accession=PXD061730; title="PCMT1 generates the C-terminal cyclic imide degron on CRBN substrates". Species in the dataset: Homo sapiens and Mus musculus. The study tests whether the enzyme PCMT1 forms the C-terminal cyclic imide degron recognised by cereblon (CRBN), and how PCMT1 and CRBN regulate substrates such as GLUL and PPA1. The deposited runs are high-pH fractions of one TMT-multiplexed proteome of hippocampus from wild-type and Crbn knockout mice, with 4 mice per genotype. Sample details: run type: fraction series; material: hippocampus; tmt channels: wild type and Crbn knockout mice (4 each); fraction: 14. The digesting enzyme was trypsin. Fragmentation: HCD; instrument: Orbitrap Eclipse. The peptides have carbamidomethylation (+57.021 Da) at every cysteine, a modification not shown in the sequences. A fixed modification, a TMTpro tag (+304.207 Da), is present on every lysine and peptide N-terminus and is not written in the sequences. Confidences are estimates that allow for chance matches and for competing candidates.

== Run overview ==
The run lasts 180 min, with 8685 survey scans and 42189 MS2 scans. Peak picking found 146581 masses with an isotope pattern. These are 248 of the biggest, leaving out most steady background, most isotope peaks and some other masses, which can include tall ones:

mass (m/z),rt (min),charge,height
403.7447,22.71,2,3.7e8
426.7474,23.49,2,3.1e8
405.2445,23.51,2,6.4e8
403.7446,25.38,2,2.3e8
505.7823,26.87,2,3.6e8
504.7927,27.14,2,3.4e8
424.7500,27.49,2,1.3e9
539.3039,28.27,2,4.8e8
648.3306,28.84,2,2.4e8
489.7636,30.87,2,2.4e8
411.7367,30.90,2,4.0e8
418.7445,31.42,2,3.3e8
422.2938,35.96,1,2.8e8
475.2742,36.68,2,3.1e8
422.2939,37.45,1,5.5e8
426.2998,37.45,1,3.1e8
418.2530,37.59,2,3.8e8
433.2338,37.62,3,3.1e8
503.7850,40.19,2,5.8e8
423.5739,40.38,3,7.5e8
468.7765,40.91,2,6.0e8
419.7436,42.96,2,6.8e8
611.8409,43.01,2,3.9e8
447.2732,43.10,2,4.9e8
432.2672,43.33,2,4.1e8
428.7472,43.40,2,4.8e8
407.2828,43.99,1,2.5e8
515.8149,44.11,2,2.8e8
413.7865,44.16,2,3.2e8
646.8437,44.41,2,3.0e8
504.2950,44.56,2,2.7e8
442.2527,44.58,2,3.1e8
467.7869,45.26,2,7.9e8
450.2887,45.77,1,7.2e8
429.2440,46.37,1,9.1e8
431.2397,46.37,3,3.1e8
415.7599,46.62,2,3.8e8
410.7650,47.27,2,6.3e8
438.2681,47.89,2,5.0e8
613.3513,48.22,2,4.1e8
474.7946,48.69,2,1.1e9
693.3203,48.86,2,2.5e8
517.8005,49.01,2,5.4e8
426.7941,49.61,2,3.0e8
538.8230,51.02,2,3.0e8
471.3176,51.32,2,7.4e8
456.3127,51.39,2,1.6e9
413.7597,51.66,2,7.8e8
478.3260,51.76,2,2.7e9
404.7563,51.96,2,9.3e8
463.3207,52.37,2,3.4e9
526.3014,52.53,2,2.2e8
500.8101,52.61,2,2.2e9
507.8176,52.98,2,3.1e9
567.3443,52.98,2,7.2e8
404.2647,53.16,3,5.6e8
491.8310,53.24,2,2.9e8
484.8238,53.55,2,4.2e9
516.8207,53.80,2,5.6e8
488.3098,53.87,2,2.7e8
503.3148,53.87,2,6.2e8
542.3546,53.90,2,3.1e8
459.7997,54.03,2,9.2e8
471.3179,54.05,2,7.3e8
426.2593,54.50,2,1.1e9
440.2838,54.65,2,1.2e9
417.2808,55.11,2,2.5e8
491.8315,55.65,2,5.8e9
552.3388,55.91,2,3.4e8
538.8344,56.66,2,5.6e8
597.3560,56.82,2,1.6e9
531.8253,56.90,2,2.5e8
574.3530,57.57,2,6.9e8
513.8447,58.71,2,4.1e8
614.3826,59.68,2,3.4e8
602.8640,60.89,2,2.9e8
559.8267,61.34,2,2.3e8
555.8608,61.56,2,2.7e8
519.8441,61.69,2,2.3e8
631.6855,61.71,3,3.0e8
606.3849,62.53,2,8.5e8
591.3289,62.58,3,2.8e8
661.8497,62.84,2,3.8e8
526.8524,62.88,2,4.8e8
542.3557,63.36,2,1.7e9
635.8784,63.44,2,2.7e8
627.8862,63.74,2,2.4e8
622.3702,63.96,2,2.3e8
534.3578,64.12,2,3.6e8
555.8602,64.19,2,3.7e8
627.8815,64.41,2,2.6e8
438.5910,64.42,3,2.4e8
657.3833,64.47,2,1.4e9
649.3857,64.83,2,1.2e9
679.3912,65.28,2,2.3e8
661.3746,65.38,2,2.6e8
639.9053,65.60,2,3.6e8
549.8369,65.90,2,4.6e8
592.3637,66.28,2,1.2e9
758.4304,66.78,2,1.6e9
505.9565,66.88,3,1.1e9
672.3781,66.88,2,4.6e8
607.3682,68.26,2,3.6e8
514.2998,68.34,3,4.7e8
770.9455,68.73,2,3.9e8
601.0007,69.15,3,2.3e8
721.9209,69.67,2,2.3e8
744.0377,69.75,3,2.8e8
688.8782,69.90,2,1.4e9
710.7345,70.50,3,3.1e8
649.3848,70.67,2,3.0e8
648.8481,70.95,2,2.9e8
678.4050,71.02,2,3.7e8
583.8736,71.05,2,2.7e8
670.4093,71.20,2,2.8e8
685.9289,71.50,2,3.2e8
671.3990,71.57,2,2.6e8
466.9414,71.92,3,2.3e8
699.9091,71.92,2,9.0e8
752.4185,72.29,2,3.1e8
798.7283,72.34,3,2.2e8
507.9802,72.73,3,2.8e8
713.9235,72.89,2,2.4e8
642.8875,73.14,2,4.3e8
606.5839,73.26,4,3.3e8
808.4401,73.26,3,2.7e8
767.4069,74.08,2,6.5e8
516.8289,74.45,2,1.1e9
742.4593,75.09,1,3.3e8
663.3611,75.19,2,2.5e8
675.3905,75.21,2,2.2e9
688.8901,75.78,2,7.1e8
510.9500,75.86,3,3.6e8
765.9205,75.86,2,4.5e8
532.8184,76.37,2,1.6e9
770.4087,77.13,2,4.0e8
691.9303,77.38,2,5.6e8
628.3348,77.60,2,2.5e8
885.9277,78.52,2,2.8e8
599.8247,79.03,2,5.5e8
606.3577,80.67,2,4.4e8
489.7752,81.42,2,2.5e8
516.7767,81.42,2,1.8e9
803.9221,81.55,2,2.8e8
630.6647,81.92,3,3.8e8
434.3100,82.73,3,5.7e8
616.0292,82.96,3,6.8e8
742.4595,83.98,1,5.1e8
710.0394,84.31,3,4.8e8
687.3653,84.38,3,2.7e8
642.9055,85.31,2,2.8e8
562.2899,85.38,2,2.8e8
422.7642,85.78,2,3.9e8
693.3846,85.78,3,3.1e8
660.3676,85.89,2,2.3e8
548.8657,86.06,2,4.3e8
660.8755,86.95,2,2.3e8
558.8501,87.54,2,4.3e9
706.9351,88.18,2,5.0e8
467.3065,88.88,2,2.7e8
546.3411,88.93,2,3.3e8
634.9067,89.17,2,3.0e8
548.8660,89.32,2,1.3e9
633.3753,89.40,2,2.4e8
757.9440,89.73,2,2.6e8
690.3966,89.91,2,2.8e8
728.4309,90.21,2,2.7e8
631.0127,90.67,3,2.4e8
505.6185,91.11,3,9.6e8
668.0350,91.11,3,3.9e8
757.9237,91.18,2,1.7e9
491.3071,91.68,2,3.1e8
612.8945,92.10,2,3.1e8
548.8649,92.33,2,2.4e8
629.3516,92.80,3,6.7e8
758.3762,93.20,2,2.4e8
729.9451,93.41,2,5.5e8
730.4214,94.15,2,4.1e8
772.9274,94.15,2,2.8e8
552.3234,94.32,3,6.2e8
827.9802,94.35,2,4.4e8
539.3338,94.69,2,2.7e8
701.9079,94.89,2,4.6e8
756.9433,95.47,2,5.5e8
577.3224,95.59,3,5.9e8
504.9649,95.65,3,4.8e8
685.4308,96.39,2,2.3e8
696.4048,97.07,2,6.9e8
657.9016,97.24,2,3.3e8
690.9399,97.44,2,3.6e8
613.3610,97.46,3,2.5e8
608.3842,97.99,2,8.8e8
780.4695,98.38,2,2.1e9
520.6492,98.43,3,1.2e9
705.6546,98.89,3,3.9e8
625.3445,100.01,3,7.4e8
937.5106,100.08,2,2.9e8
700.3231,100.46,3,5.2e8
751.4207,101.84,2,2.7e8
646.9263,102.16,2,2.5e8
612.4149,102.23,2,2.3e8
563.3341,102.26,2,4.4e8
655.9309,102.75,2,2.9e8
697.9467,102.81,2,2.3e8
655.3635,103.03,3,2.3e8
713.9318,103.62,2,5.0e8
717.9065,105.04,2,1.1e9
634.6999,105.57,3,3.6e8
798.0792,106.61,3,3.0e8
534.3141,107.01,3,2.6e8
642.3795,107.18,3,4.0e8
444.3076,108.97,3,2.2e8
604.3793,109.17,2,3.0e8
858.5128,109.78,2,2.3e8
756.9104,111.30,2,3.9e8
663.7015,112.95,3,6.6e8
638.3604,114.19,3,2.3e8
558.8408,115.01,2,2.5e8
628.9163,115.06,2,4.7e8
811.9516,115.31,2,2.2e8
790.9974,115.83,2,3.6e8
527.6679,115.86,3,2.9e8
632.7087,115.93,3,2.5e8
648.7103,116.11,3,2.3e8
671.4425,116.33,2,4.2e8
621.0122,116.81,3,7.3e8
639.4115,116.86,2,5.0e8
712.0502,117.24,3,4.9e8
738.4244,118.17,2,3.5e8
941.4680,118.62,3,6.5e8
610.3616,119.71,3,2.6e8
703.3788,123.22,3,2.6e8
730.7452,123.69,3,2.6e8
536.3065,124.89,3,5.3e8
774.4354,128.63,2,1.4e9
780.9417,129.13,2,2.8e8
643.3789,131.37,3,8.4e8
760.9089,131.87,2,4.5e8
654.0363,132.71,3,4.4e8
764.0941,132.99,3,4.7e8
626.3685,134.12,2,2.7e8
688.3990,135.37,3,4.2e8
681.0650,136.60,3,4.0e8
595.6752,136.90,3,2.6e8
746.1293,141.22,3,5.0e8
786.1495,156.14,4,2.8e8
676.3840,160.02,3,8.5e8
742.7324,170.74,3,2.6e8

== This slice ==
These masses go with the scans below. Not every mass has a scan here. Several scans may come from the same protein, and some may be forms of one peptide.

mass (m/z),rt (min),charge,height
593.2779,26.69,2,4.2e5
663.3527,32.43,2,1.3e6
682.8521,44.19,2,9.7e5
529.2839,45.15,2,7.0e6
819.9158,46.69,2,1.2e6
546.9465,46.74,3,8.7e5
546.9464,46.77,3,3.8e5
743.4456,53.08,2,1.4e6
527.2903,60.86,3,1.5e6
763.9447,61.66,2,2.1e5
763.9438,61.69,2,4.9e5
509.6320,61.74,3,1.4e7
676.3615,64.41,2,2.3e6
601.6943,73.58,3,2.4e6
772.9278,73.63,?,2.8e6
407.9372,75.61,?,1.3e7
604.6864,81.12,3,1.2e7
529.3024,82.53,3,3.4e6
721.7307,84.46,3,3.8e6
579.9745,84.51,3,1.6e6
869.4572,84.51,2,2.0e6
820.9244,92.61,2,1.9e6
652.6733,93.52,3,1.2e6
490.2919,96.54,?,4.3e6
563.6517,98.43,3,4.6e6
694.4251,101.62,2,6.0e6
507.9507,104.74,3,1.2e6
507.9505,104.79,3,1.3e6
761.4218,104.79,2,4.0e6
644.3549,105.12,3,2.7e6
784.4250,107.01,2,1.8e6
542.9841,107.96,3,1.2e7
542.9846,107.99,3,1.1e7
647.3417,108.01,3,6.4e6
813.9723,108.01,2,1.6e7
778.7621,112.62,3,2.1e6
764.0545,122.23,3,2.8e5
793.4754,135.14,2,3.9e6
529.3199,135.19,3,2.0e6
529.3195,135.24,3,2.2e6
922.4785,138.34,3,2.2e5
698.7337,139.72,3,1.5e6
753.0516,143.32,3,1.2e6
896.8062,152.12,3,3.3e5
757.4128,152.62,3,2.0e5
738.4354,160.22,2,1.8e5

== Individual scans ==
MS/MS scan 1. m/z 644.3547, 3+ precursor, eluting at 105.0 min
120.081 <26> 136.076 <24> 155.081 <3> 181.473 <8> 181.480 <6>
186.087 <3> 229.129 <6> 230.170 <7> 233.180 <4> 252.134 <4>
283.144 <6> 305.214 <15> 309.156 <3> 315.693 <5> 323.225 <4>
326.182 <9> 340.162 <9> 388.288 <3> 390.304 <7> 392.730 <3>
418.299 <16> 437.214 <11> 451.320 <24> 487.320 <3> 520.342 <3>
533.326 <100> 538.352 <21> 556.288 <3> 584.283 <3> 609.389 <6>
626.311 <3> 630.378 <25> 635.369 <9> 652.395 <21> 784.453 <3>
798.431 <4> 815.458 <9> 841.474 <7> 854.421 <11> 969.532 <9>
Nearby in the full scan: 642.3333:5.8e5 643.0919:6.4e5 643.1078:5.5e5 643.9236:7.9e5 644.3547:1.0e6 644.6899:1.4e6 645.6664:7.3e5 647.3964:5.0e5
Peak labels: [(451.320, "y1"), (538.352, "y2"), (652.395, "y3"), (815.458, "y4"), (418.299, "b1"), (533.326, "b2"), (630.378, "b3"), (784.453, "b5"), (841.474, "b6"), (969.532, "b7"), (520.342, "y2-H2O"), (635.369, "y3-NH3"), (798.431, "y4-NH3"), (390.304, "a1"), (155.081, "int(PG)"), (186.087, "int(GQ)"), (252.134, "int(PPG)"), (309.156, "int(PPGG)"), (340.162, "int(PGGQ)"), (437.214, "int(PPGGQ)"), (584.283, "int(PPGGQF)"), (120.081, "imm. F"), (136.076, "imm. Y"), (305.214, "cleaved tag")]
First choice: LDPPGGQFYNSK
Estimated confidence: 99%

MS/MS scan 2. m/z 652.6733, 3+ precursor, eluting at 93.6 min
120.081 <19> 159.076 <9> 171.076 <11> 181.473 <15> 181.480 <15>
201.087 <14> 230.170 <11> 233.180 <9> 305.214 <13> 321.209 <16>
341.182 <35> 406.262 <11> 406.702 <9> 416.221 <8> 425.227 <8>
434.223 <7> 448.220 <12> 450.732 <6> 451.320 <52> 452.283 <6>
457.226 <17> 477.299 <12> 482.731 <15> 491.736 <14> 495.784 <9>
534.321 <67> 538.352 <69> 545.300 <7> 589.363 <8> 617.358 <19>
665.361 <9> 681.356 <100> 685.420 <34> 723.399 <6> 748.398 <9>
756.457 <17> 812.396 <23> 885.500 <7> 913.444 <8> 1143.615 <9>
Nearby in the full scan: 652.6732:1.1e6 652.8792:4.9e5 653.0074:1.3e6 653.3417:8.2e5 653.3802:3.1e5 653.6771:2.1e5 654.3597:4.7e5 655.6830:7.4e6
Peak labels: [(451.320, "y1"), (538.352, "y2"), (685.420, "y3"), (756.457, "y4"), (885.500, "y5"), (406.262, "b1"), (477.299, "b2"), (534.321, "b3"), (681.356, "b4"), (812.396, "b5"), (913.444, "b6"), (617.358, "b4-CH4SO"), (748.398, "b5-CH4SO"), (159.076, "int(SA)"), (201.087, "int(AE)"), (120.081, "imm. F"), (305.214, "cleaved tag")]
First choice: TAGM(ox)MTSAEAFSK
Estimated confidence: 90%
Next best: TAGMM(ox)TSAEAFSK - 5%

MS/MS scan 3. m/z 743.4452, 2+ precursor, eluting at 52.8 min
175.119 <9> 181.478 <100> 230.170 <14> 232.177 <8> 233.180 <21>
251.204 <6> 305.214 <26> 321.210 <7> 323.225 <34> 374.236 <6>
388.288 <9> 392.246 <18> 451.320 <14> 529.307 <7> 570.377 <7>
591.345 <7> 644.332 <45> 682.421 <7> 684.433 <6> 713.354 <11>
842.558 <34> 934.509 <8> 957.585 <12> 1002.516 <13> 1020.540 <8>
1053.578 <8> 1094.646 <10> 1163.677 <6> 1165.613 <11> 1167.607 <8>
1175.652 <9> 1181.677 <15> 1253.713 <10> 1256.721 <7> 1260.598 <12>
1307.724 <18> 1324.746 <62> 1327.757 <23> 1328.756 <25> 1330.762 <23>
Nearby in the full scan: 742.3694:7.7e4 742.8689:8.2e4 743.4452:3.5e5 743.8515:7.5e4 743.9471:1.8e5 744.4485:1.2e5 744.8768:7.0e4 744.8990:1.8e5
Peak labels: no ion series assigned
First choice: unassigned

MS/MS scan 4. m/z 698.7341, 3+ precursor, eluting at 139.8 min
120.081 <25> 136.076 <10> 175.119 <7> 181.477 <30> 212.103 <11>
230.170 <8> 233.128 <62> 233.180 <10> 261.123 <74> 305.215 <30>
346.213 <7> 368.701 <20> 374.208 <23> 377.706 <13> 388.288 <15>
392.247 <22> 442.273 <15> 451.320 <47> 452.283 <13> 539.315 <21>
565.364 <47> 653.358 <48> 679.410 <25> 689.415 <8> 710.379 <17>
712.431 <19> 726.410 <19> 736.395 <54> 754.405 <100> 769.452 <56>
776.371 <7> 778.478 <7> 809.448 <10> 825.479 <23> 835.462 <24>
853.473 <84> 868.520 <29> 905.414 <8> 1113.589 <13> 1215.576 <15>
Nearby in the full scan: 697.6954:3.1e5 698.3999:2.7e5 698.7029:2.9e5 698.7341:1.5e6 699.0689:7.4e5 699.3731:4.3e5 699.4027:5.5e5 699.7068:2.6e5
Peak labels: [(451.320, "y1"), (565.364, "y2"), (712.431, "y3"), (769.452, "y4"), (868.520, "y5"), (392.247, "b1"), (539.315, "b2"), (653.358, "b3"), (754.405, "b4"), (853.473, "b5"), (1113.589, "b7"), (736.395, "b4-H2O"), (835.462, "b5-H2O"), (726.410, "a4"), (825.479, "a5"), (233.128, "int(PY-CO)"), (261.123, "int(PY)"), (374.208, "int(PYI)"), (120.081, "imm. F"), (136.076, "imm. Y"), (305.215, "cleaved tag")]
First choice: SFNTVPYIVGFNK
Estimated confidence: 99%

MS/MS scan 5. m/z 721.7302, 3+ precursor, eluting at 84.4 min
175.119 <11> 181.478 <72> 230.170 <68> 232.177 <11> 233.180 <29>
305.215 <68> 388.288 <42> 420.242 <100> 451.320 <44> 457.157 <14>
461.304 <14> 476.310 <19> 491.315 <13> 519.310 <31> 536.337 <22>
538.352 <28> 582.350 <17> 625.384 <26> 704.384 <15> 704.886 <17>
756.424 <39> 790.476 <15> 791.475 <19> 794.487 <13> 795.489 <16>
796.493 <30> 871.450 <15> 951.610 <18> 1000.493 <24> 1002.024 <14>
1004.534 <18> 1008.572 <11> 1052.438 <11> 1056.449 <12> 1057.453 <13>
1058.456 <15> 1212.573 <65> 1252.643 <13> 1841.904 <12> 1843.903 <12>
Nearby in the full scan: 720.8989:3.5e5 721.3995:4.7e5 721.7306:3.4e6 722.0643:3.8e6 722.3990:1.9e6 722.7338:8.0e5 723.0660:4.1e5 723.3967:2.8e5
Peak labels: [(451.320, "y1"), (538.352, "y2"), (625.384, "y3"), (756.424, "y4"), (871.450, "y5"), (1000.493, "y6"), (1212.573, "y8"), (420.242, "b1"), (519.310, "b2"), (951.610, "b3"), (476.310, "b3^2"), (582.350, "b5^2"), (704.384, "b7^2"), (491.315, "a2"), (457.157, "int(PDED)"), (305.215, "cleaved tag"), (704.886, "b7^2 isotope")]
First choice: DVKPDEDMSSK
Estimated confidence: 99%

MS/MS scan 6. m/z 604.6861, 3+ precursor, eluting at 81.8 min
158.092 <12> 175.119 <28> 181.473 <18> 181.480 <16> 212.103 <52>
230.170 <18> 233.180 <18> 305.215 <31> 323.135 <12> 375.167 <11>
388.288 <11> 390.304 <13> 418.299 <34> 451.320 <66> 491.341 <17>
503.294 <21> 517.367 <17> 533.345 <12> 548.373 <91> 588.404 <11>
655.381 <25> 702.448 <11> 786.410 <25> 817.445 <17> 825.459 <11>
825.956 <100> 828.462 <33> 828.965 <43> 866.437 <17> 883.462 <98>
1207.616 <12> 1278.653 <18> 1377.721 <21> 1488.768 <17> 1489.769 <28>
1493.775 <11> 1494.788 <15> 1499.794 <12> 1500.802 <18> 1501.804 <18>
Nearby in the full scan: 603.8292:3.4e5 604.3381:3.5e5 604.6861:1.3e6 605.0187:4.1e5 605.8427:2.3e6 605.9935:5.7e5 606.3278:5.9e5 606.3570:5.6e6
Peak labels: [(175.119, "y1"), (503.294, "y4"), (786.410, "y7"), (883.462, "y8"), (418.299, "b1"), (517.367, "b2"), (588.404, "b3"), (702.448, "b4"), (655.381, "b10^2"), (158.092, "y1-NH3"), (866.437, "y8-NH3"), (1207.616, "y11-NH3"), (1278.653, "y12-NH3"), (1377.721, "y13-NH3"), (390.304, "a1"), (305.215, "cleaved tag")]
First choice: IVANARPPGELQSR
Estimated confidence: 99%

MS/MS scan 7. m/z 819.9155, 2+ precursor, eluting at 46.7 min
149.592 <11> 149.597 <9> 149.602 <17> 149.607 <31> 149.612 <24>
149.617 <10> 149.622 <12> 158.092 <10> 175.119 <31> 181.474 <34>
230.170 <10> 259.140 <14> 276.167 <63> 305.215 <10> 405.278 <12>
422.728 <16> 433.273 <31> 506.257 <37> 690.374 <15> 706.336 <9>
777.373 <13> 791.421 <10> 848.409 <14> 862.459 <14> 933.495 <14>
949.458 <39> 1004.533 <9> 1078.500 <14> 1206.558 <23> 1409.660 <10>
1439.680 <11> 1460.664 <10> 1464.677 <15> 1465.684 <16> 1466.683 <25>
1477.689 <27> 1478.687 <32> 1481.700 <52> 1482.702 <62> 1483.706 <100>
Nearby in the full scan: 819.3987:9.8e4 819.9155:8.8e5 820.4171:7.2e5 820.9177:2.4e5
Peak labels: [(175.119, "y1"), (276.167, "y2"), (506.257, "y4"), (706.336, "y6"), (777.373, "y7"), (848.409, "y8"), (949.458, "y9"), (1078.500, "y10"), (1206.558, "y11"), (433.273, "b1"), (690.374, "b3"), (791.421, "b4"), (862.459, "b5"), (933.495, "b6"), (1004.533, "b7"), (158.092, "y1-NH3"), (259.140, "y2-NH3"), (405.278, "a1"), (305.215, "cleaved tag")]
First choice: QQETAAAETETR
Estimated confidence: 99%

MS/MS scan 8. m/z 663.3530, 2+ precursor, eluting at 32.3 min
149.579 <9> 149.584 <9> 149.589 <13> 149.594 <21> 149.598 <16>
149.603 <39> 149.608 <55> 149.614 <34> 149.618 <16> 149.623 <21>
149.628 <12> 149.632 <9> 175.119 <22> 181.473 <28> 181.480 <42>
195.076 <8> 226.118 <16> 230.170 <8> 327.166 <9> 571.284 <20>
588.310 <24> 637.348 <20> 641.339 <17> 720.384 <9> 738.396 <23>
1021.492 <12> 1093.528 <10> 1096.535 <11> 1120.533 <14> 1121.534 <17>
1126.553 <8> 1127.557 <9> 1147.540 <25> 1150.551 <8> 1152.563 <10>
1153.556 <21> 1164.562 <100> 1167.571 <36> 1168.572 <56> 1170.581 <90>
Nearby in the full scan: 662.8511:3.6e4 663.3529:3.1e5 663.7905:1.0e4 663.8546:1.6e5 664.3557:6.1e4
Peak labels: [(175.119, "y1"), (588.310, "y5"), (637.348, "b4"), (738.396, "b5"), (571.284, "y5-NH3"), (720.384, "b5-H2O")]
First choice: GSSTTPQTSR
Estimated confidence: 90%

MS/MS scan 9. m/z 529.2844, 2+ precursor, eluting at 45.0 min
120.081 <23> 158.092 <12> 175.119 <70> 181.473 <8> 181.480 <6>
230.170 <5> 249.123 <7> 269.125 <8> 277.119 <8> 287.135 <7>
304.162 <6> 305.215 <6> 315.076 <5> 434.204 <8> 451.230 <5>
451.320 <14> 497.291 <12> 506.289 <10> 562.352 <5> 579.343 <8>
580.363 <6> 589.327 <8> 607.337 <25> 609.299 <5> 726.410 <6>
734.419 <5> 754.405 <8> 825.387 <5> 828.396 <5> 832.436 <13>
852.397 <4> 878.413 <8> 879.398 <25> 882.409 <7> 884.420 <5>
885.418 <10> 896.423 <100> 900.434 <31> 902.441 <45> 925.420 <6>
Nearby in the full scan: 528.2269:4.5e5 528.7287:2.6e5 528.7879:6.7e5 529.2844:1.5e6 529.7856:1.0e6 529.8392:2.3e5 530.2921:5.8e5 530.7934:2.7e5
Peak labels: [(175.119, "y1"), (304.162, "y2"), (451.230, "y3"), (609.299, "y5"), (506.289, "b3"), (607.337, "b4"), (754.405, "b5"), (158.092, "y1-NH3"), (287.135, "y2-NH3"), (434.204, "y3-NH3"), (589.327, "b4-H2O"), (579.343, "a4"), (726.410, "a5"), (120.081, "imm. F"), (305.215, "cleaved tag")]
First choice: GSGTFER
Estimated confidence: 99%

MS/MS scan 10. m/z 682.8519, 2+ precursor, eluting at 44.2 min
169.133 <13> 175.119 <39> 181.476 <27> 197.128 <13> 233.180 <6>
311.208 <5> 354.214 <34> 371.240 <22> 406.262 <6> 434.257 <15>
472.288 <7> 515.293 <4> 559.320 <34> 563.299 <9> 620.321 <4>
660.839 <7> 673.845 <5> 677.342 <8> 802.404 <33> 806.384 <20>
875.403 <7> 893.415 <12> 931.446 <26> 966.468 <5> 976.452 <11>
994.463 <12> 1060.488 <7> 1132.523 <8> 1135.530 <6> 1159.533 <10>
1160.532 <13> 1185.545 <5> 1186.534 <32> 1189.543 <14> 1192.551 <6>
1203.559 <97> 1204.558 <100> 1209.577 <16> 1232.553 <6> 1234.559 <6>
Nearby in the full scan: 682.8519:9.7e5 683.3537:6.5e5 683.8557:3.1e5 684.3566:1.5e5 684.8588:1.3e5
Peak labels: [(175.119, "y1"), (371.240, "y3"), (472.288, "y4"), (559.320, "y5"), (802.404, "y8"), (931.446, "y9"), (434.257, "b1"), (563.299, "b2"), (620.321, "b3"), (677.342, "b4"), (806.384, "b5"), (893.415, "b6"), (994.463, "b7"), (354.214, "y3-NH3"), (875.403, "b6-H2O"), (976.452, "b7-H2O"), (406.262, "a1"), (966.468, "a7"), (673.845, "p-H2O^2"), (169.133, "int(PV-CO)"), (197.128, "int(PV)")]
First choice: EEGGESTPVR
Estimated confidence: 99%

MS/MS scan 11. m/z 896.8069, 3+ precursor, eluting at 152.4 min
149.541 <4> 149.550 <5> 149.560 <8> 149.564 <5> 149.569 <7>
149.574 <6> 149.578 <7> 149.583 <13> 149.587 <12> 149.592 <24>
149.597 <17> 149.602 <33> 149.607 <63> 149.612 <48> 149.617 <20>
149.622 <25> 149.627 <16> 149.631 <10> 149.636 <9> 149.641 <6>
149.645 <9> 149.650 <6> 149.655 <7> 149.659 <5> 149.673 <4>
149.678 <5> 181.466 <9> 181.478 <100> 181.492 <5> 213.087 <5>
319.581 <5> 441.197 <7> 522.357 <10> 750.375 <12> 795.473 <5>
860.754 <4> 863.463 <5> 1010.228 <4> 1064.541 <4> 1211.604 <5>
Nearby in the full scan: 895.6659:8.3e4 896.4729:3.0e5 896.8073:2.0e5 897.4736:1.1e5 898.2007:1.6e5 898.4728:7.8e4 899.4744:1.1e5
Peak labels: [(522.357, "y2"), (795.473, "y4"), (750.375, "b4"), (863.463, "b5"), (1064.541, "b7"), (1211.604, "b8")]
First choice: LGCDISNFPDLDLQCIAK at M+1
Estimated confidence: 85%

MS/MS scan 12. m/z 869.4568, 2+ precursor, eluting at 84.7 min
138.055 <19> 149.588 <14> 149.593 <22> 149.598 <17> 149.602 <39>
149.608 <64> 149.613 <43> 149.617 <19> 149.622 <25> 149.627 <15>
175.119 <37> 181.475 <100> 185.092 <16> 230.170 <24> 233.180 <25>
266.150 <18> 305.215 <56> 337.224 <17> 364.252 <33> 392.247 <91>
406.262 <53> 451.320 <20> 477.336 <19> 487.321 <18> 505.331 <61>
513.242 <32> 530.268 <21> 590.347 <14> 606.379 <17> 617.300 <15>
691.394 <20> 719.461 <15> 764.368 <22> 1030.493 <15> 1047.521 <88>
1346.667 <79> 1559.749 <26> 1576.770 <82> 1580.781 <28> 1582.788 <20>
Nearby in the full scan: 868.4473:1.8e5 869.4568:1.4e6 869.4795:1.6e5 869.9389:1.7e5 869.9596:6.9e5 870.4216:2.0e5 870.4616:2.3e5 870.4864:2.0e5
Peak labels: [(175.119, "y1"), (530.268, "y5"), (617.300, "y6"), (764.368, "y7"), (1047.521, "y10"), (1346.667, "y13"), (392.247, "b1"), (590.347, "b3"), (691.394, "b4"), (513.242, "y5-NH3"), (1030.493, "y10-NH3"), (364.252, "a1"), (305.215, "cleaved tag")]
First choice: SPTTPSVFSPSGNR
Estimated confidence: 99%

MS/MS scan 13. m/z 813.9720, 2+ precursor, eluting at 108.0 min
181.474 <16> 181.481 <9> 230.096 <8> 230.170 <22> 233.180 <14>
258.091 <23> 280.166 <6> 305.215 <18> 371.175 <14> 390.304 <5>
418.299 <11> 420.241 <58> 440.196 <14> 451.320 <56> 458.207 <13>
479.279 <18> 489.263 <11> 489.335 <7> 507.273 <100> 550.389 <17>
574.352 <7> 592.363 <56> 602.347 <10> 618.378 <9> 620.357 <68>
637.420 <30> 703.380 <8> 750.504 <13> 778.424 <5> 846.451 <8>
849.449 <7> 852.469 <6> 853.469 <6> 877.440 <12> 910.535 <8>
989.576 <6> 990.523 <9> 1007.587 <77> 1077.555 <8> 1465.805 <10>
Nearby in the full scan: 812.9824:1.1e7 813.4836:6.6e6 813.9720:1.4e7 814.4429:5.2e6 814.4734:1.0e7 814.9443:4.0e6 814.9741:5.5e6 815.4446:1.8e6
Peak labels: [(451.320, "y1"), (550.389, "y2"), (637.420, "y3"), (750.504, "y4"), (910.535, "y5"), (1007.587, "y6"), (420.241, "b1"), (507.273, "b2"), (620.357, "b3"), (877.440, "b5"), (990.523, "b6"), (1077.555, "b7"), (989.576, "y6-H2O"), (489.263, "b2-H2O"), (602.347, "b3-H2O"), (479.279, "a2"), (592.363, "a3"), (849.449, "a5"), (230.096, "int(PC-CO)"), (258.091, "int(PC)"), (371.175, "int(IPC)"), (458.207, "int(SIPC)"), (305.215, "cleaved tag")]
First choice: DSIPCLSVK
Estimated confidence: 99%

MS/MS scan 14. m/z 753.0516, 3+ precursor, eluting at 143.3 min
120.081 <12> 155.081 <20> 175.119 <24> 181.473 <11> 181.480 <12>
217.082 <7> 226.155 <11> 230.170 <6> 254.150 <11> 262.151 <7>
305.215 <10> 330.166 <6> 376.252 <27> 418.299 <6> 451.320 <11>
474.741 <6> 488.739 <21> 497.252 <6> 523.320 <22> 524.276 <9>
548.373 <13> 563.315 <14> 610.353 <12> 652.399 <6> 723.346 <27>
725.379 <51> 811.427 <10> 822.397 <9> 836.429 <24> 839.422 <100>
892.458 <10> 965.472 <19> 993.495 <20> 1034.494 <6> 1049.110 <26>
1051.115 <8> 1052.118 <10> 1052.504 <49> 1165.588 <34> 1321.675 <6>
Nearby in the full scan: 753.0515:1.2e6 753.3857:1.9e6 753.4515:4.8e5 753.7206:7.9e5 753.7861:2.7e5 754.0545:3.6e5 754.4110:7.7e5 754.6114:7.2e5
Peak labels: [(175.119, "y1"), (262.151, "y2"), (563.315, "y5"), (723.346, "y6"), (836.429, "y7"), (965.472, "y8"), (1052.504, "y9"), (1165.588, "y10"), (1321.675, "y12"), (376.252, "b1"), (523.320, "b2"), (610.353, "b3"), (725.379, "b4"), (839.422, "b5"), (993.495, "b7"), (1034.494, "y9-H2O"), (822.397, "b5-NH3"), (811.427, "a5"), (155.081, "int(PG)"), (217.082, "int(SE)"), (254.150, "int(PGV)"), (330.166, "int(LSE)"), (120.081, "imm. F"), (305.215, "cleaved tag")]
First choice: AFSDNPGVLSELCSTLSR
Estimated confidence: 99%

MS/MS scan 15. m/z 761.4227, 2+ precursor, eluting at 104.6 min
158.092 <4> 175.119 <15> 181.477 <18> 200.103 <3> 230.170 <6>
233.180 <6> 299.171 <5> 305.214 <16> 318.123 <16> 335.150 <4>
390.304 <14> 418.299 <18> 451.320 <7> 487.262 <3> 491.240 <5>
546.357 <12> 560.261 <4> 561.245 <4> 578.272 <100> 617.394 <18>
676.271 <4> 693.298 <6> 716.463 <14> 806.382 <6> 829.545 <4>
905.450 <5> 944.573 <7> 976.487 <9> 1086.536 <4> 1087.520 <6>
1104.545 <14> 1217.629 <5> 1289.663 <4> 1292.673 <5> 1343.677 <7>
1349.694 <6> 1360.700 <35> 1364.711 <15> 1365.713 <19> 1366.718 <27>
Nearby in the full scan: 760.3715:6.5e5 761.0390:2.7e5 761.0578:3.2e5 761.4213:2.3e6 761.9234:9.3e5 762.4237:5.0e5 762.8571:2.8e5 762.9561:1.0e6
Peak labels: [(175.119, "y1"), (335.150, "y2"), (491.240, "y4"), (578.272, "y5"), (693.298, "y6"), (806.382, "y7"), (905.450, "y8"), (976.487, "y9"), (1104.545, "y10"), (418.299, "b1"), (546.357, "b2"), (617.394, "b3"), (716.463, "b4"), (829.545, "b5"), (944.573, "b6"), (158.092, "y1-NH3"), (318.123, "y2-NH3"), (560.261, "y5-H2O"), (561.245, "y5-NH3"), (676.271, "y6-NH3"), (1086.536, "y10-H2O"), (1087.520, "y10-NH3"), (390.304, "a1"), (200.103, "int(QA)"), (299.171, "int(QAV)"), (305.214, "cleaved tag")]
First choice: IQAVIDSGVCR
Estimated confidence: 99%

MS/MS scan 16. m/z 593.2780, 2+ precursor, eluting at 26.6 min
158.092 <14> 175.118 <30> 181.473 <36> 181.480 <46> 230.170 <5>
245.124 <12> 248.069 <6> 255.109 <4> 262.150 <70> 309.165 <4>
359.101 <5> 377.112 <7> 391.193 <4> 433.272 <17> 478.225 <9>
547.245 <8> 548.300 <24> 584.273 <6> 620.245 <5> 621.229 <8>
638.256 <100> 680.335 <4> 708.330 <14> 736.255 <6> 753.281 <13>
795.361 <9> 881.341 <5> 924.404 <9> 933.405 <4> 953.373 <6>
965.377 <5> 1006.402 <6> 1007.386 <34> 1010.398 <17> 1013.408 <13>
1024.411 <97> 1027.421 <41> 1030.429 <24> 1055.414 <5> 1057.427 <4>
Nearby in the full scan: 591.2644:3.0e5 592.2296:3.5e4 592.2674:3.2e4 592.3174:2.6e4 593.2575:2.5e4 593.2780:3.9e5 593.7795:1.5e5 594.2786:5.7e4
Peak labels: [(175.118, "y1"), (262.150, "y2"), (391.193, "y3"), (478.225, "y4"), (638.256, "y5"), (753.281, "y6"), (433.272, "b1"), (548.300, "b2"), (708.330, "b3"), (795.361, "b4"), (924.404, "b5"), (158.092, "y1-NH3"), (245.124, "y2-NH3"), (620.245, "y5-H2O"), (621.229, "y5-NH3"), (736.255, "y6-NH3"), (680.335, "a3"), (584.273, "p-H2O^2"), (248.069, "int(CS)"), (359.101, "int(CSE-H2O)"), (377.112, "int(CSE)")]
First choice: QDCSESR
Estimated confidence: 99%

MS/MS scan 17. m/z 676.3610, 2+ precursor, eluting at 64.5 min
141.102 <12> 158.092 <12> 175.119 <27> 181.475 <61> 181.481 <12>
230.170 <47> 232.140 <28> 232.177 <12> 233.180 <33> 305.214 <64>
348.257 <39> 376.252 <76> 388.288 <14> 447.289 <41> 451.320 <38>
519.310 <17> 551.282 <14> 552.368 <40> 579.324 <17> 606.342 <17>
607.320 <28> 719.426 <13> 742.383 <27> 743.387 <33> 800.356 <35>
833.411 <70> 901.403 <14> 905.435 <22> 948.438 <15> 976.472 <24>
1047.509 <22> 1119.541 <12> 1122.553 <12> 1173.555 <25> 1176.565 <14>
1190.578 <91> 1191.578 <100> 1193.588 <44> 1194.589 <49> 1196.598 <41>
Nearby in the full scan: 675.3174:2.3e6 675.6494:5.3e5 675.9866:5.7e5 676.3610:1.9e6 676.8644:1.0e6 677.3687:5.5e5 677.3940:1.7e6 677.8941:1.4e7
Peak labels: [(175.119, "y1"), (232.140, "y2"), (833.411, "y9"), (948.438, "y10"), (519.310, "b2"), (606.342, "b3"), (719.426, "b4"), (158.092, "y1-NH3"), (305.214, "cleaved tag")]
First choice: VDSIASGGEGR
Estimated confidence: 99%

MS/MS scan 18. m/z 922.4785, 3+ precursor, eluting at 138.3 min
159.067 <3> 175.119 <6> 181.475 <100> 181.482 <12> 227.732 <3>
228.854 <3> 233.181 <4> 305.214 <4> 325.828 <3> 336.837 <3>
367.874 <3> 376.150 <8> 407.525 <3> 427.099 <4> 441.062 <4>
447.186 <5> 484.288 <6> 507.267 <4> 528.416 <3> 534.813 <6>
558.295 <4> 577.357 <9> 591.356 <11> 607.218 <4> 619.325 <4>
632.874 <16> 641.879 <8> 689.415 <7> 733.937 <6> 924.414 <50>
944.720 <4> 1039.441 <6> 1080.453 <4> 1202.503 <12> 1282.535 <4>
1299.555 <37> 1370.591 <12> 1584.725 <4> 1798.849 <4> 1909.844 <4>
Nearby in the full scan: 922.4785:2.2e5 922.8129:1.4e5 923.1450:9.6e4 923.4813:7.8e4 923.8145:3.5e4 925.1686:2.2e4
Peak labels: [(175.119, "y1"), (507.267, "y4"), (924.414, "y7"), (1039.441, "y8"), (1202.503, "y9"), (1299.555, "y10"), (1370.591, "y11"), (1584.725, "y13"), (1798.849, "y15"), (484.288, "b3^2"), (534.813, "b4^2"), (591.356, "b5^2"), (641.879, "b6^2"), (733.937, "b8^2"), (1282.535, "y10-NH3"), (632.874, "b6-H2O^2"), (689.415, "b7-H2O^2"), (376.150, "int(PYD)"), (447.186, "int(APYD)"), (607.218, "int(PYDAC)"), (305.214, "cleaved tag")]
First choice: KDDTLTLAPYDACWNAFR
Estimated confidence: 99%

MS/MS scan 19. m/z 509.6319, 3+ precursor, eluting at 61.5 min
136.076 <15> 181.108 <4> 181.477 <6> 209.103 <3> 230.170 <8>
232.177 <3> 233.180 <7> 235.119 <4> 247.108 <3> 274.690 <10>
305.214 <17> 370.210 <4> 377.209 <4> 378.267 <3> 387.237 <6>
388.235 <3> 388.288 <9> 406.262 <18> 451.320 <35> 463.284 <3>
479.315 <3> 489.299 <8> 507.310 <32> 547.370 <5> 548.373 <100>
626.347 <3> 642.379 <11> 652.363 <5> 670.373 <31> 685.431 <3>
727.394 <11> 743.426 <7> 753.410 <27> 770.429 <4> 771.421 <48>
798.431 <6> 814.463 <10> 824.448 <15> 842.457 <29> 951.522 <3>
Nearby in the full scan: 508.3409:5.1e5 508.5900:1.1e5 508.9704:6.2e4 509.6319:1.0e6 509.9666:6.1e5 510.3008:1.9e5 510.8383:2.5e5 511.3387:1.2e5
Peak labels: [(451.320, "y1"), (548.373, "y2"), (274.690, "y2^2"), (685.431, "y3"), (406.262, "b1"), (507.310, "b2"), (670.373, "b3"), (771.421, "b4"), (842.457, "b5"), (489.299, "b2-H2O"), (652.363, "b3-H2O"), (753.410, "b4-H2O"), (824.448, "b5-H2O"), (378.267, "a1"), (479.315, "a2"), (642.379, "a3"), (743.426, "a4"), (814.463, "a5"), (181.108, "int(AH-CO)"), (209.103, "int(AH)"), (235.119, "int(HP)"), (136.076, "imm. Y"), (305.214, "cleaved tag")]
First choice: TTYTAHPK
Estimated confidence: 99%

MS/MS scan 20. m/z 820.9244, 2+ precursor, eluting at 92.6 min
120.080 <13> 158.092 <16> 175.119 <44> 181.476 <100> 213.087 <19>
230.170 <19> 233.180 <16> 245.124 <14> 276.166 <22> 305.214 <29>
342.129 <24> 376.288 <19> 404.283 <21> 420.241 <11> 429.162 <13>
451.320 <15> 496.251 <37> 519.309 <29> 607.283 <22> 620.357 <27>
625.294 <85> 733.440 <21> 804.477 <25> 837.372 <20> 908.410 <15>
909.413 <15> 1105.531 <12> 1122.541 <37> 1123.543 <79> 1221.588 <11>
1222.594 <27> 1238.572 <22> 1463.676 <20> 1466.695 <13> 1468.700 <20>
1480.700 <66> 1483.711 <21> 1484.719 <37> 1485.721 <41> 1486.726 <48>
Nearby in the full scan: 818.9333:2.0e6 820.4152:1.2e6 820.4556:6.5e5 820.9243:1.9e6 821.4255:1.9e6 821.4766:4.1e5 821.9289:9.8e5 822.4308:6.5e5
Peak labels: [(175.119, "y1"), (496.251, "y4"), (625.294, "y5"), (837.372, "y7"), (908.410, "y8"), (1122.541, "y10"), (404.283, "b1"), (519.309, "b2"), (620.357, "b3"), (733.440, "b4"), (804.477, "b5"), (158.092, "y1-NH3"), (245.124, "y2-NH3"), (607.283, "y5-H2O"), (376.288, "a1"), (342.129, "int(PDE)"), (429.162, "int(PDES)"), (120.080, "imm. F"), (305.214, "cleaved tag"), (909.413, "y8 isotope")]
First choice: VDTIAPDESFSR
Estimated confidence: 99%

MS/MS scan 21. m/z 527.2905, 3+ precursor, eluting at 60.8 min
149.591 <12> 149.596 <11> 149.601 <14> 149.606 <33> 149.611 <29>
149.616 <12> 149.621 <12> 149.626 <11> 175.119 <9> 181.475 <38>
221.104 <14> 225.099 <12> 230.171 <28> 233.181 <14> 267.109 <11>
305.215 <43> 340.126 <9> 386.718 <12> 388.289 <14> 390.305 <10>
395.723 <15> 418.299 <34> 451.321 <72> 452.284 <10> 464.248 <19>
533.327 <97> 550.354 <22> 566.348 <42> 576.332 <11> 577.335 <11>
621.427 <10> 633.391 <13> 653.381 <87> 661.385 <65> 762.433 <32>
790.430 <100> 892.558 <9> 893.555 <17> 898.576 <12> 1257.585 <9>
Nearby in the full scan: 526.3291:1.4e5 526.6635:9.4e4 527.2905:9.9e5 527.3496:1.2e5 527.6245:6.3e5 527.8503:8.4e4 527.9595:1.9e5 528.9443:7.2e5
Peak labels: [(451.321, "y1"), (566.348, "y2"), (653.381, "y3"), (395.723, "y4^2"), (418.299, "b1"), (533.327, "b2"), (661.385, "b3"), (790.430, "b4"), (464.248, "b5^2"), (386.718, "y4-H2O^2"), (390.305, "a1"), (633.391, "a3"), (762.433, "a4"), (225.099, "int(HS)"), (267.109, "int(EH)"), (340.126, "int(HSD)"), (305.215, "cleaved tag")]
First choice: LDQEHSDK
Estimated confidence: 99%

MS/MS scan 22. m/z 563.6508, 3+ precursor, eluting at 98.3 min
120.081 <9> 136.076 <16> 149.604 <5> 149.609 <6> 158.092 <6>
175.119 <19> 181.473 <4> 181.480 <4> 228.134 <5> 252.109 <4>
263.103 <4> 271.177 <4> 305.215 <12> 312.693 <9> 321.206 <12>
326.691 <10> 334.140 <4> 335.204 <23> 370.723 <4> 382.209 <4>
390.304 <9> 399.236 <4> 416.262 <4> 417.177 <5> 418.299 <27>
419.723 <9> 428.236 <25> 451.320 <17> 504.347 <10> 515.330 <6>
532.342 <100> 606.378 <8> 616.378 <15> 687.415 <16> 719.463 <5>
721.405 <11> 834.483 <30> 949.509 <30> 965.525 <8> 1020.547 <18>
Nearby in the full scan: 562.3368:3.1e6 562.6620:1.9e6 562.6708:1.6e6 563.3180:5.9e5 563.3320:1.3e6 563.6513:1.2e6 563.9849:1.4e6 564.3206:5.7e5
Peak labels: [(175.119, "y1"), (416.262, "y3"), (515.330, "y4"), (616.378, "y5"), (687.415, "y6"), (834.483, "y7"), (949.509, "y8"), (1020.547, "y9"), (418.299, "b1"), (532.342, "b2"), (335.204, "b3^2"), (370.723, "b4^2"), (428.236, "b5^2"), (158.092, "y1-NH3"), (271.177, "y2-NH3"), (399.236, "y3-NH3"), (326.691, "b3-NH3^2"), (419.723, "b5-NH3^2"), (390.304, "a1"), (504.347, "a2"), (228.134, "int(VQ)"), (252.109, "int(NH)"), (263.103, "int(DF)"), (334.140, "int(ADF)"), (120.081, "imm. F"), (305.215, "cleaved tag")]
First choice: INHADFATVQLR
Estimated confidence: 99%

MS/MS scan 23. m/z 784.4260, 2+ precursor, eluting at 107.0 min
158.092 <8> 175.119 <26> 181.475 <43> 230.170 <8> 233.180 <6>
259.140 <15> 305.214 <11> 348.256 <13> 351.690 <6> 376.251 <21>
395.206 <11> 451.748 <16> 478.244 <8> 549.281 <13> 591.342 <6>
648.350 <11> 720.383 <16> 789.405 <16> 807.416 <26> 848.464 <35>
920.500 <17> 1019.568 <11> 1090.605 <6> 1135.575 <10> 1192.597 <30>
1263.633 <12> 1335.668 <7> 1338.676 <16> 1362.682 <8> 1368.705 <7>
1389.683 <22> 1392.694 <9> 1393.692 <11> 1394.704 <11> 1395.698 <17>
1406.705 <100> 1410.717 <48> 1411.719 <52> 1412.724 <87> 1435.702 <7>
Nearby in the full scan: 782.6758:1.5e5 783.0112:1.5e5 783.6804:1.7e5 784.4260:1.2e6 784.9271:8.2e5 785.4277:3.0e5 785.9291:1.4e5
Peak labels: [(175.119, "y1"), (478.244, "y4"), (549.281, "y5"), (648.350, "y6"), (848.464, "y8"), (1135.575, "y11"), (1192.597, "y12"), (376.251, "b1"), (591.342, "b4"), (720.383, "b5"), (807.416, "b6"), (920.500, "b7"), (1019.568, "b8"), (1090.605, "b9"), (158.092, "y1-NH3"), (259.140, "y2-NH3"), (789.405, "b6-H2O"), (348.256, "a1"), (305.214, "cleaved tag")]
First choice: AGGTESIVAAMTR
Estimated confidence: 99%

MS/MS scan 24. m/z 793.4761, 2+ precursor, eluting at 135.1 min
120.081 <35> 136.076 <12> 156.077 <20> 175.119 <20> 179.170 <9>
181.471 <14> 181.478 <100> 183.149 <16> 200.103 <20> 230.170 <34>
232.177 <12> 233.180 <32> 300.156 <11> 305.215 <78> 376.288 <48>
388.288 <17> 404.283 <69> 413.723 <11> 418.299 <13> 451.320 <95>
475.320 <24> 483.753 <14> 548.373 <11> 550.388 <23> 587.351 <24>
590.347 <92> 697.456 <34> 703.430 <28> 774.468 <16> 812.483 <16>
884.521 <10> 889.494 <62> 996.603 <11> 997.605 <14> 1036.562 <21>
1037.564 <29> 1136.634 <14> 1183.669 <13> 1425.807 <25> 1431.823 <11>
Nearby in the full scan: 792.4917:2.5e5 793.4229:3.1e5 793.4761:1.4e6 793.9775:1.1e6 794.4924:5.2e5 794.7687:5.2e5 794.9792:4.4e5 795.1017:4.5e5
Peak labels: [(451.320, "y1"), (550.388, "y2"), (697.456, "y3"), (812.483, "y4"), (996.603, "y6"), (404.283, "b1"), (475.320, "b2"), (590.347, "b3"), (703.430, "b4"), (774.468, "b5"), (889.494, "b6"), (1036.562, "b7"), (376.288, "a1"), (300.156, "int(ADL)"), (120.081, "imm. F"), (305.215, "cleaved tag")]
First choice: VADLADFVK
Estimated confidence: 99%

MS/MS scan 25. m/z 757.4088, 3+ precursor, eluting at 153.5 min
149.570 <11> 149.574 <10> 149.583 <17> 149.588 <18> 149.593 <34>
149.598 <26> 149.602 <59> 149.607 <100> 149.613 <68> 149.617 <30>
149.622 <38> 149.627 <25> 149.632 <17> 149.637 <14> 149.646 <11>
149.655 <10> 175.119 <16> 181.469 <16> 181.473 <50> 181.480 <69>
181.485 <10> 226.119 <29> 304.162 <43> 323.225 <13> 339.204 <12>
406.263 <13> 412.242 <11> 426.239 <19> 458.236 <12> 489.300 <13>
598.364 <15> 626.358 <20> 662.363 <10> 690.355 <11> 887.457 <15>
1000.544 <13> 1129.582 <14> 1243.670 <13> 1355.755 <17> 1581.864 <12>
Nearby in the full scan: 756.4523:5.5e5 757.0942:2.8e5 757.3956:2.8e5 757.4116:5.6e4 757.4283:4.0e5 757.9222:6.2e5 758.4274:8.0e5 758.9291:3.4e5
Peak labels: [(175.119, "y1"), (304.162, "y2"), (887.457, "y7"), (1000.544, "y8"), (1129.582, "y9"), (1355.755, "y11"), (406.263, "b1"), (690.355, "b3"), (458.236, "b5^2"), (489.300, "b2-CH4SO"), (626.358, "b3-CH4SO"), (662.363, "a3")]
First choice: TM(ox)HPQLLELLNQLDER
Estimated confidence: 95%

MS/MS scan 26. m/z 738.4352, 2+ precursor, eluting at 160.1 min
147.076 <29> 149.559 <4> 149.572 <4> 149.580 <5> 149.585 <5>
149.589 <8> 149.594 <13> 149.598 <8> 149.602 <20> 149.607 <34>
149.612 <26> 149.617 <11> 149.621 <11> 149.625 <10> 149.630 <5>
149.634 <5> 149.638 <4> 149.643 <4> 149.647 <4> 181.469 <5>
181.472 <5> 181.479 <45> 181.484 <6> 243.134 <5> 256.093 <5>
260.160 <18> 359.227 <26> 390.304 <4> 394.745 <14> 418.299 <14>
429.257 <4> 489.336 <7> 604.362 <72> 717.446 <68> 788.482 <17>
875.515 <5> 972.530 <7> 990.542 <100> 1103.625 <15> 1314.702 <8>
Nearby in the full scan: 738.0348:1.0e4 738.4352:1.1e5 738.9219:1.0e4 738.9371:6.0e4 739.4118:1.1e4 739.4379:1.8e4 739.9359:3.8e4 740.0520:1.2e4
Peak labels: [(147.076, "y1"), (260.160, "y2"), (418.299, "b1"), (489.336, "b2"), (604.362, "b3"), (717.446, "b4"), (788.482, "b5"), (875.515, "b6"), (990.542, "b7"), (1103.625, "b8"), (243.134, "y2-NH3"), (972.530, "b7-H2O"), (390.304, "a1")]
First choice: LADLASDLLLQ
Estimated confidence: 99%

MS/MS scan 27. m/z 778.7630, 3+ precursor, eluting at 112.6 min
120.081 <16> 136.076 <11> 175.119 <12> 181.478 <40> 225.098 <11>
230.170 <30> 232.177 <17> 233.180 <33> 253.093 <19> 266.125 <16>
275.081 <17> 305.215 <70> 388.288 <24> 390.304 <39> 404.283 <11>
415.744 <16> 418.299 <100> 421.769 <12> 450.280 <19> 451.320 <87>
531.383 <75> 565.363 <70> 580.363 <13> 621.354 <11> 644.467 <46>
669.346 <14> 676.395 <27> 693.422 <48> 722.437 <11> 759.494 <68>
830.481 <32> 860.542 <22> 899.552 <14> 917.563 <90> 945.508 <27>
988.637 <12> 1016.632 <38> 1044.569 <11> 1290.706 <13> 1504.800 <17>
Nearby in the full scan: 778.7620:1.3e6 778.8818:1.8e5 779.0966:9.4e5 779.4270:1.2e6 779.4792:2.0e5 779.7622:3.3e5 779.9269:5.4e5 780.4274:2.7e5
Peak labels: [(451.320, "y1"), (565.363, "y2"), (693.422, "y3"), (830.481, "y4"), (415.744, "y4^2"), (945.508, "y5"), (1044.569, "y6"), (418.299, "b1"), (531.383, "b2"), (644.467, "b3"), (759.494, "b4"), (860.542, "b5"), (917.563, "b6"), (1016.632, "b7"), (1290.706, "b9"), (1504.800, "b11"), (676.395, "y3-NH3"), (899.552, "b6-H2O"), (390.304, "a1"), (988.637, "a7"), (225.098, "int(DH-CO)"), (253.093, "int(DH)"), (266.125, "int(HQ)"), (275.081, "int(CN)"), (305.215, "cleaved tag")]
First choice: LLLDTGVCNVDHQNK
Estimated confidence: 99%

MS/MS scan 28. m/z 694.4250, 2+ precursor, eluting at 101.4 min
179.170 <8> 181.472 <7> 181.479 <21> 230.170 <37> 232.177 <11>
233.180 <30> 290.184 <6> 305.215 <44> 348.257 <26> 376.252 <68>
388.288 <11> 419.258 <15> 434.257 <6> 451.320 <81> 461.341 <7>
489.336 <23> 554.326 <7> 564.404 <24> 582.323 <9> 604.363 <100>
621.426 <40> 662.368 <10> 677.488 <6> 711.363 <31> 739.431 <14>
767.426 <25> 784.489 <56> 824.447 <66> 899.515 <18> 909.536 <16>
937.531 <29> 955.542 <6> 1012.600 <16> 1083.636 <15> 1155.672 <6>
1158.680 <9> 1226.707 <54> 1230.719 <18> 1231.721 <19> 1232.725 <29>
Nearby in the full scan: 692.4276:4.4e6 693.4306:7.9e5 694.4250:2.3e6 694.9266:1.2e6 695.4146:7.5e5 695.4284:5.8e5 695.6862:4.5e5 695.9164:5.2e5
Peak labels: [(451.320, "y1"), (564.404, "y2"), (621.426, "y3"), (784.489, "y4"), (899.515, "y5"), (1012.600, "y6"), (376.252, "b1"), (489.336, "b2"), (604.363, "b3"), (767.426, "b4"), (824.447, "b5"), (937.531, "b6"), (348.257, "a1"), (461.341, "a2"), (739.431, "a4"), (909.536, "a6"), (305.215, "cleaved tag")]
First choice: ALDYGLK
Estimated confidence: 35%
Next best: ALDYGIK - 30%; AIDYGIK - 30%

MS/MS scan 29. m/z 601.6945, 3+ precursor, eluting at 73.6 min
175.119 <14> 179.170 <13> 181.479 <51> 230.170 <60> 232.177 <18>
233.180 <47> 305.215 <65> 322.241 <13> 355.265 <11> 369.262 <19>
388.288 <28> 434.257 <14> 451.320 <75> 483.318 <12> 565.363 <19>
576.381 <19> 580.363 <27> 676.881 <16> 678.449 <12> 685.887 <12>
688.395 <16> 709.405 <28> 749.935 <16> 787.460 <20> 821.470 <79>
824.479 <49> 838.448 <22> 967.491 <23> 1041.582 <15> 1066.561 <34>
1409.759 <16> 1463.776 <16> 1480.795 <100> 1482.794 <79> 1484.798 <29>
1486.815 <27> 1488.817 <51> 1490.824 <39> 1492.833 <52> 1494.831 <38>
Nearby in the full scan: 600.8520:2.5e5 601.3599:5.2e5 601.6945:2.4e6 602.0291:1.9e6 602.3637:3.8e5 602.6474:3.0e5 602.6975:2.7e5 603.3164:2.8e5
Peak labels: [(451.320, "y1"), (580.363, "y2"), (709.405, "y3"), (838.448, "y4"), (967.491, "y5"), (1066.561, "y6"), (369.262, "b1^2"), (483.318, "b3^2"), (676.881, "b6^2"), (305.215, "cleaved tag")]
First choice: KVEEEEK
Estimated confidence: 99%

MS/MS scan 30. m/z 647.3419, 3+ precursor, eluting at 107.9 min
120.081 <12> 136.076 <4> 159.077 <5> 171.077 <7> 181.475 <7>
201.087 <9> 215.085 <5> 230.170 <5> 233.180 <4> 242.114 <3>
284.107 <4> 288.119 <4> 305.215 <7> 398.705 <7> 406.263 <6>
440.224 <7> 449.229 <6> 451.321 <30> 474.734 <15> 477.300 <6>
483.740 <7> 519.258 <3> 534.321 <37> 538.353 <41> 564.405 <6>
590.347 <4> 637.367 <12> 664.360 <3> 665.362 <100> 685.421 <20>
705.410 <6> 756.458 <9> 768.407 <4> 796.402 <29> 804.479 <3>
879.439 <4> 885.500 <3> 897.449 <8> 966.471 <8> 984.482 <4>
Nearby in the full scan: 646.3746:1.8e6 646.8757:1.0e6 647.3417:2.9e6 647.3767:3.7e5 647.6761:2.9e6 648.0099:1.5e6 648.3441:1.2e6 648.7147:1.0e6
Against scan 2, the neutral mass is about 15.99 Da lighter. Shared peaks include scan 2's b1, b2, b3, y1, y2, y3, y4 and y5. Shifted by that mass: scan 2's b4 to 665.362, b5 to 796.402, b6 to 897.449.
Peak labels: [(451.321, "y1"), (538.353, "y2"), (685.421, "y3"), (756.458, "y4"), (885.500, "y5"), (406.263, "b1"), (477.300, "b2"), (534.321, "b3"), (665.362, "b4"), (796.402, "b5"), (897.449, "b6"), (984.482, "b7"), (879.439, "b6-H2O"), (966.471, "b7-H2O"), (637.367, "a4"), (768.407, "a5"), (159.077, "int(SA)"), (201.087, "int(AE)"), (288.119, "int(SAE)"), (120.081, "imm. F"), (305.215, "cleaved tag")]
First choice: TAGMMTSAEAFSK
Estimated confidence: 99%

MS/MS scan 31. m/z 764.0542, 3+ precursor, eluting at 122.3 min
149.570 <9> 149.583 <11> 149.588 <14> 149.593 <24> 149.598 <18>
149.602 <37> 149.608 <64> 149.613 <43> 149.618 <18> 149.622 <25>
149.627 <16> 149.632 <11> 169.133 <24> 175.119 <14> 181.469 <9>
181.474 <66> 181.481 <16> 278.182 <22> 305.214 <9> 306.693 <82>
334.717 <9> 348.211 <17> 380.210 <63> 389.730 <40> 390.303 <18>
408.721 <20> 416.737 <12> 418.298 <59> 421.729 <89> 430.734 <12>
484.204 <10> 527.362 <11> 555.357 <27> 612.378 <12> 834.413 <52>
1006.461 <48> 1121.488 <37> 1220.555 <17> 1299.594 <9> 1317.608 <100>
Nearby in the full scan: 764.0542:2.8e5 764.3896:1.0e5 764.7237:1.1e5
Peak labels: [(175.119, "y1"), (834.413, "y6"), (1006.461, "y8"), (1121.488, "y9"), (1220.555, "y10"), (1317.608, "y11"), (418.298, "b1"), (555.357, "b2"), (278.182, "b2^2"), (612.378, "b3"), (306.693, "b3^2"), (380.210, "b4^2"), (430.734, "b5^2"), (1299.594, "y11-H2O"), (421.729, "b5-H2O^2"), (390.303, "a1"), (527.362, "a2"), (484.204, "int(PVDGD)"), (305.214, "cleaved tag")]
First choice: IHGM(ox)TIPVDGDYFTFTR
Estimated confidence: 99%

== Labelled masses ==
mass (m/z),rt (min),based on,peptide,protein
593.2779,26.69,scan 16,QDCSESR,Kank4
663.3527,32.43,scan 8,GSSTTPQTSR,Skt
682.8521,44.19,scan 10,EEGGESTPVR,Mtcl1
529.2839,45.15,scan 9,GSGTFER,Hgs
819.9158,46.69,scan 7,QQETAAAETETR,Vgf
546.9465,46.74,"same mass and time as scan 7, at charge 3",QQETAAAETETR,Vgf
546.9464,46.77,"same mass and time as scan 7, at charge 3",QQETAAAETETR,Vgf
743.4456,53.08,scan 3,unlabelled,-
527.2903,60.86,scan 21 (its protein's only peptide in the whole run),LDQEHSDK,Hmbox1 (rests on one peptide)
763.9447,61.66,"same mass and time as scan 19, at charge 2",TTYTAHPK,Hgs
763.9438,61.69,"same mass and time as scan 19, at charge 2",TTYTAHPK,Hgs
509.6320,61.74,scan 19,TTYTAHPK,Hgs
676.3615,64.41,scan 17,VDSIASGGEGR,Mtcl1
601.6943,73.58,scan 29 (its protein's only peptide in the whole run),KVEEEEK,Gigyf2 (rests on one peptide)
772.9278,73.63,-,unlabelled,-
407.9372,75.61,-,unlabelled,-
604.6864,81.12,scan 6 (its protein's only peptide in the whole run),IVANARPPGELQSR,Gnal (rests on one peptide)
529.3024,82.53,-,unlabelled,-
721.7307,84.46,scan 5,DVKPDEDMSSK,Skt
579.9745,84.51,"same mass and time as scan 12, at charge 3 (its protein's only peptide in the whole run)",SPTTPSVFSPSGNR,Nelfa (rests on one peptide)
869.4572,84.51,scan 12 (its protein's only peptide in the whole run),SPTTPSVFSPSGNR,Nelfa (rests on one peptide)
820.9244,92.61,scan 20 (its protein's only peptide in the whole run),VDTIAPDESFSR,Ephb3 (rests on one peptide)
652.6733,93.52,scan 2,TAGM(ox)MTSAEAFSK (site uncertain),Stxbp5l
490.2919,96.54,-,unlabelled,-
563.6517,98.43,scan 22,INHADFATVQLR,Lama2
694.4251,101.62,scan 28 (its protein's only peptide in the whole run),ALDYGLK (I or L uncertain),Rab8a (or a close relative) (rests on one peptide)
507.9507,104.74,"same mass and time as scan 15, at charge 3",IQAVIDSGVCR,Kpna6 (or a close relative)
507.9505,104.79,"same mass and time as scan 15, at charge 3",IQAVIDSGVCR,Kpna6 (or a close relative)
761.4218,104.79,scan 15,IQAVIDSGVCR,Kpna6 (or a close relative)
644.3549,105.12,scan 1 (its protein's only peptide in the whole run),LDPPGGQFYNSK,Cd2bp2 (rests on one peptide)
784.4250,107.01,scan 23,AGGTESIVAAMTR,Armc6
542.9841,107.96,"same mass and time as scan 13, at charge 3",DSIPCLSVK,Stxbp5l
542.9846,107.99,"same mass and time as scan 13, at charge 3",DSIPCLSVK,Stxbp5l
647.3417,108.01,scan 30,TAGMMTSAEAFSK,Stxbp5l
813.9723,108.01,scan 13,DSIPCLSVK,Stxbp5l
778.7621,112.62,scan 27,LLLDTGVCNVDHQNK,Kank4
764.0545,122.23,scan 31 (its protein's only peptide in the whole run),IHGM(ox)TIPVDGDYFTFTR,Aldh1a2 (rests on one peptide)
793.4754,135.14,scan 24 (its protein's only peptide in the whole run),VADLADFVK,Mipep (rests on one peptide)
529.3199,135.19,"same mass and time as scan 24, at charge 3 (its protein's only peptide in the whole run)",VADLADFVK,Mipep (rests on one peptide)
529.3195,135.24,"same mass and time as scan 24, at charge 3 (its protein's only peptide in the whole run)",VADLADFVK,Mipep (rests on one peptide)
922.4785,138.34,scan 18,KDDTLTLAPYDACWNAFR,Eif2b3
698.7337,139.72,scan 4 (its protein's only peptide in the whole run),SFNTVPYIVGFNK,Ces1c (rests on one peptide)
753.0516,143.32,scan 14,AFSDNPGVLSELCSTLSR,Armc6
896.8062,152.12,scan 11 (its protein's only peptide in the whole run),LGCDISNFPDLDLQCIAK at M+1,Pex1 (rests on one peptide)
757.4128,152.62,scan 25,TM(ox)HPQLLELLNQLDER,Hgs
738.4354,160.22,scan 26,LADLASDLLLQ,Vgf

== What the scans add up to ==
- Scans 2, 13 and 30: 2 peptides of Syntaxin-binding protein 5-like (Stxbp5l, Q5DQR4). These scans cover residues 604-612 and 1156-1168 of its 1185 residues.
- Scans 5 and 8: 2 peptides of Sickle tail protein (Skt, A2AQ25). These scans cover residues 372-382 and 1740-1749 of its 1946 residues.
- Scans 7 and 26: 2 peptides of Neurosecretory protein VGF (Vgf, Q0VGU4). These scans cover residues 180-191 and 327-337 of its 617 residues.
- Scans 9, 19 and 25: 3 peptides of Hepatocyte growth factor-regulated tyrosine kinase substrate (Hgs, Q99LI8). These scans cover residues 4-10, 284-291 and 446-461 of its 775 residues.
- Scans 10 and 17: 2 peptides of Microtubule cross-linking factor 1 (Mtcl1, Q3UHU5). These scans cover residues 1508-1518 and 1812-1821 of its 1945 residues.
- Scans 14 and 23: 2 peptides of Armadillo repeat-containing protein 6 (Armc6, Q8BNU0). These scans cover residues 260-277 and 334-346 of its 468 residues.
- Scans 16 and 27: 2 peptides of KN motif and ankyrin repeat domain-containing protein 4 (Kank4, Q6P9J5). These scans cover residues 714-720 and 857-871 of its 1016 residues.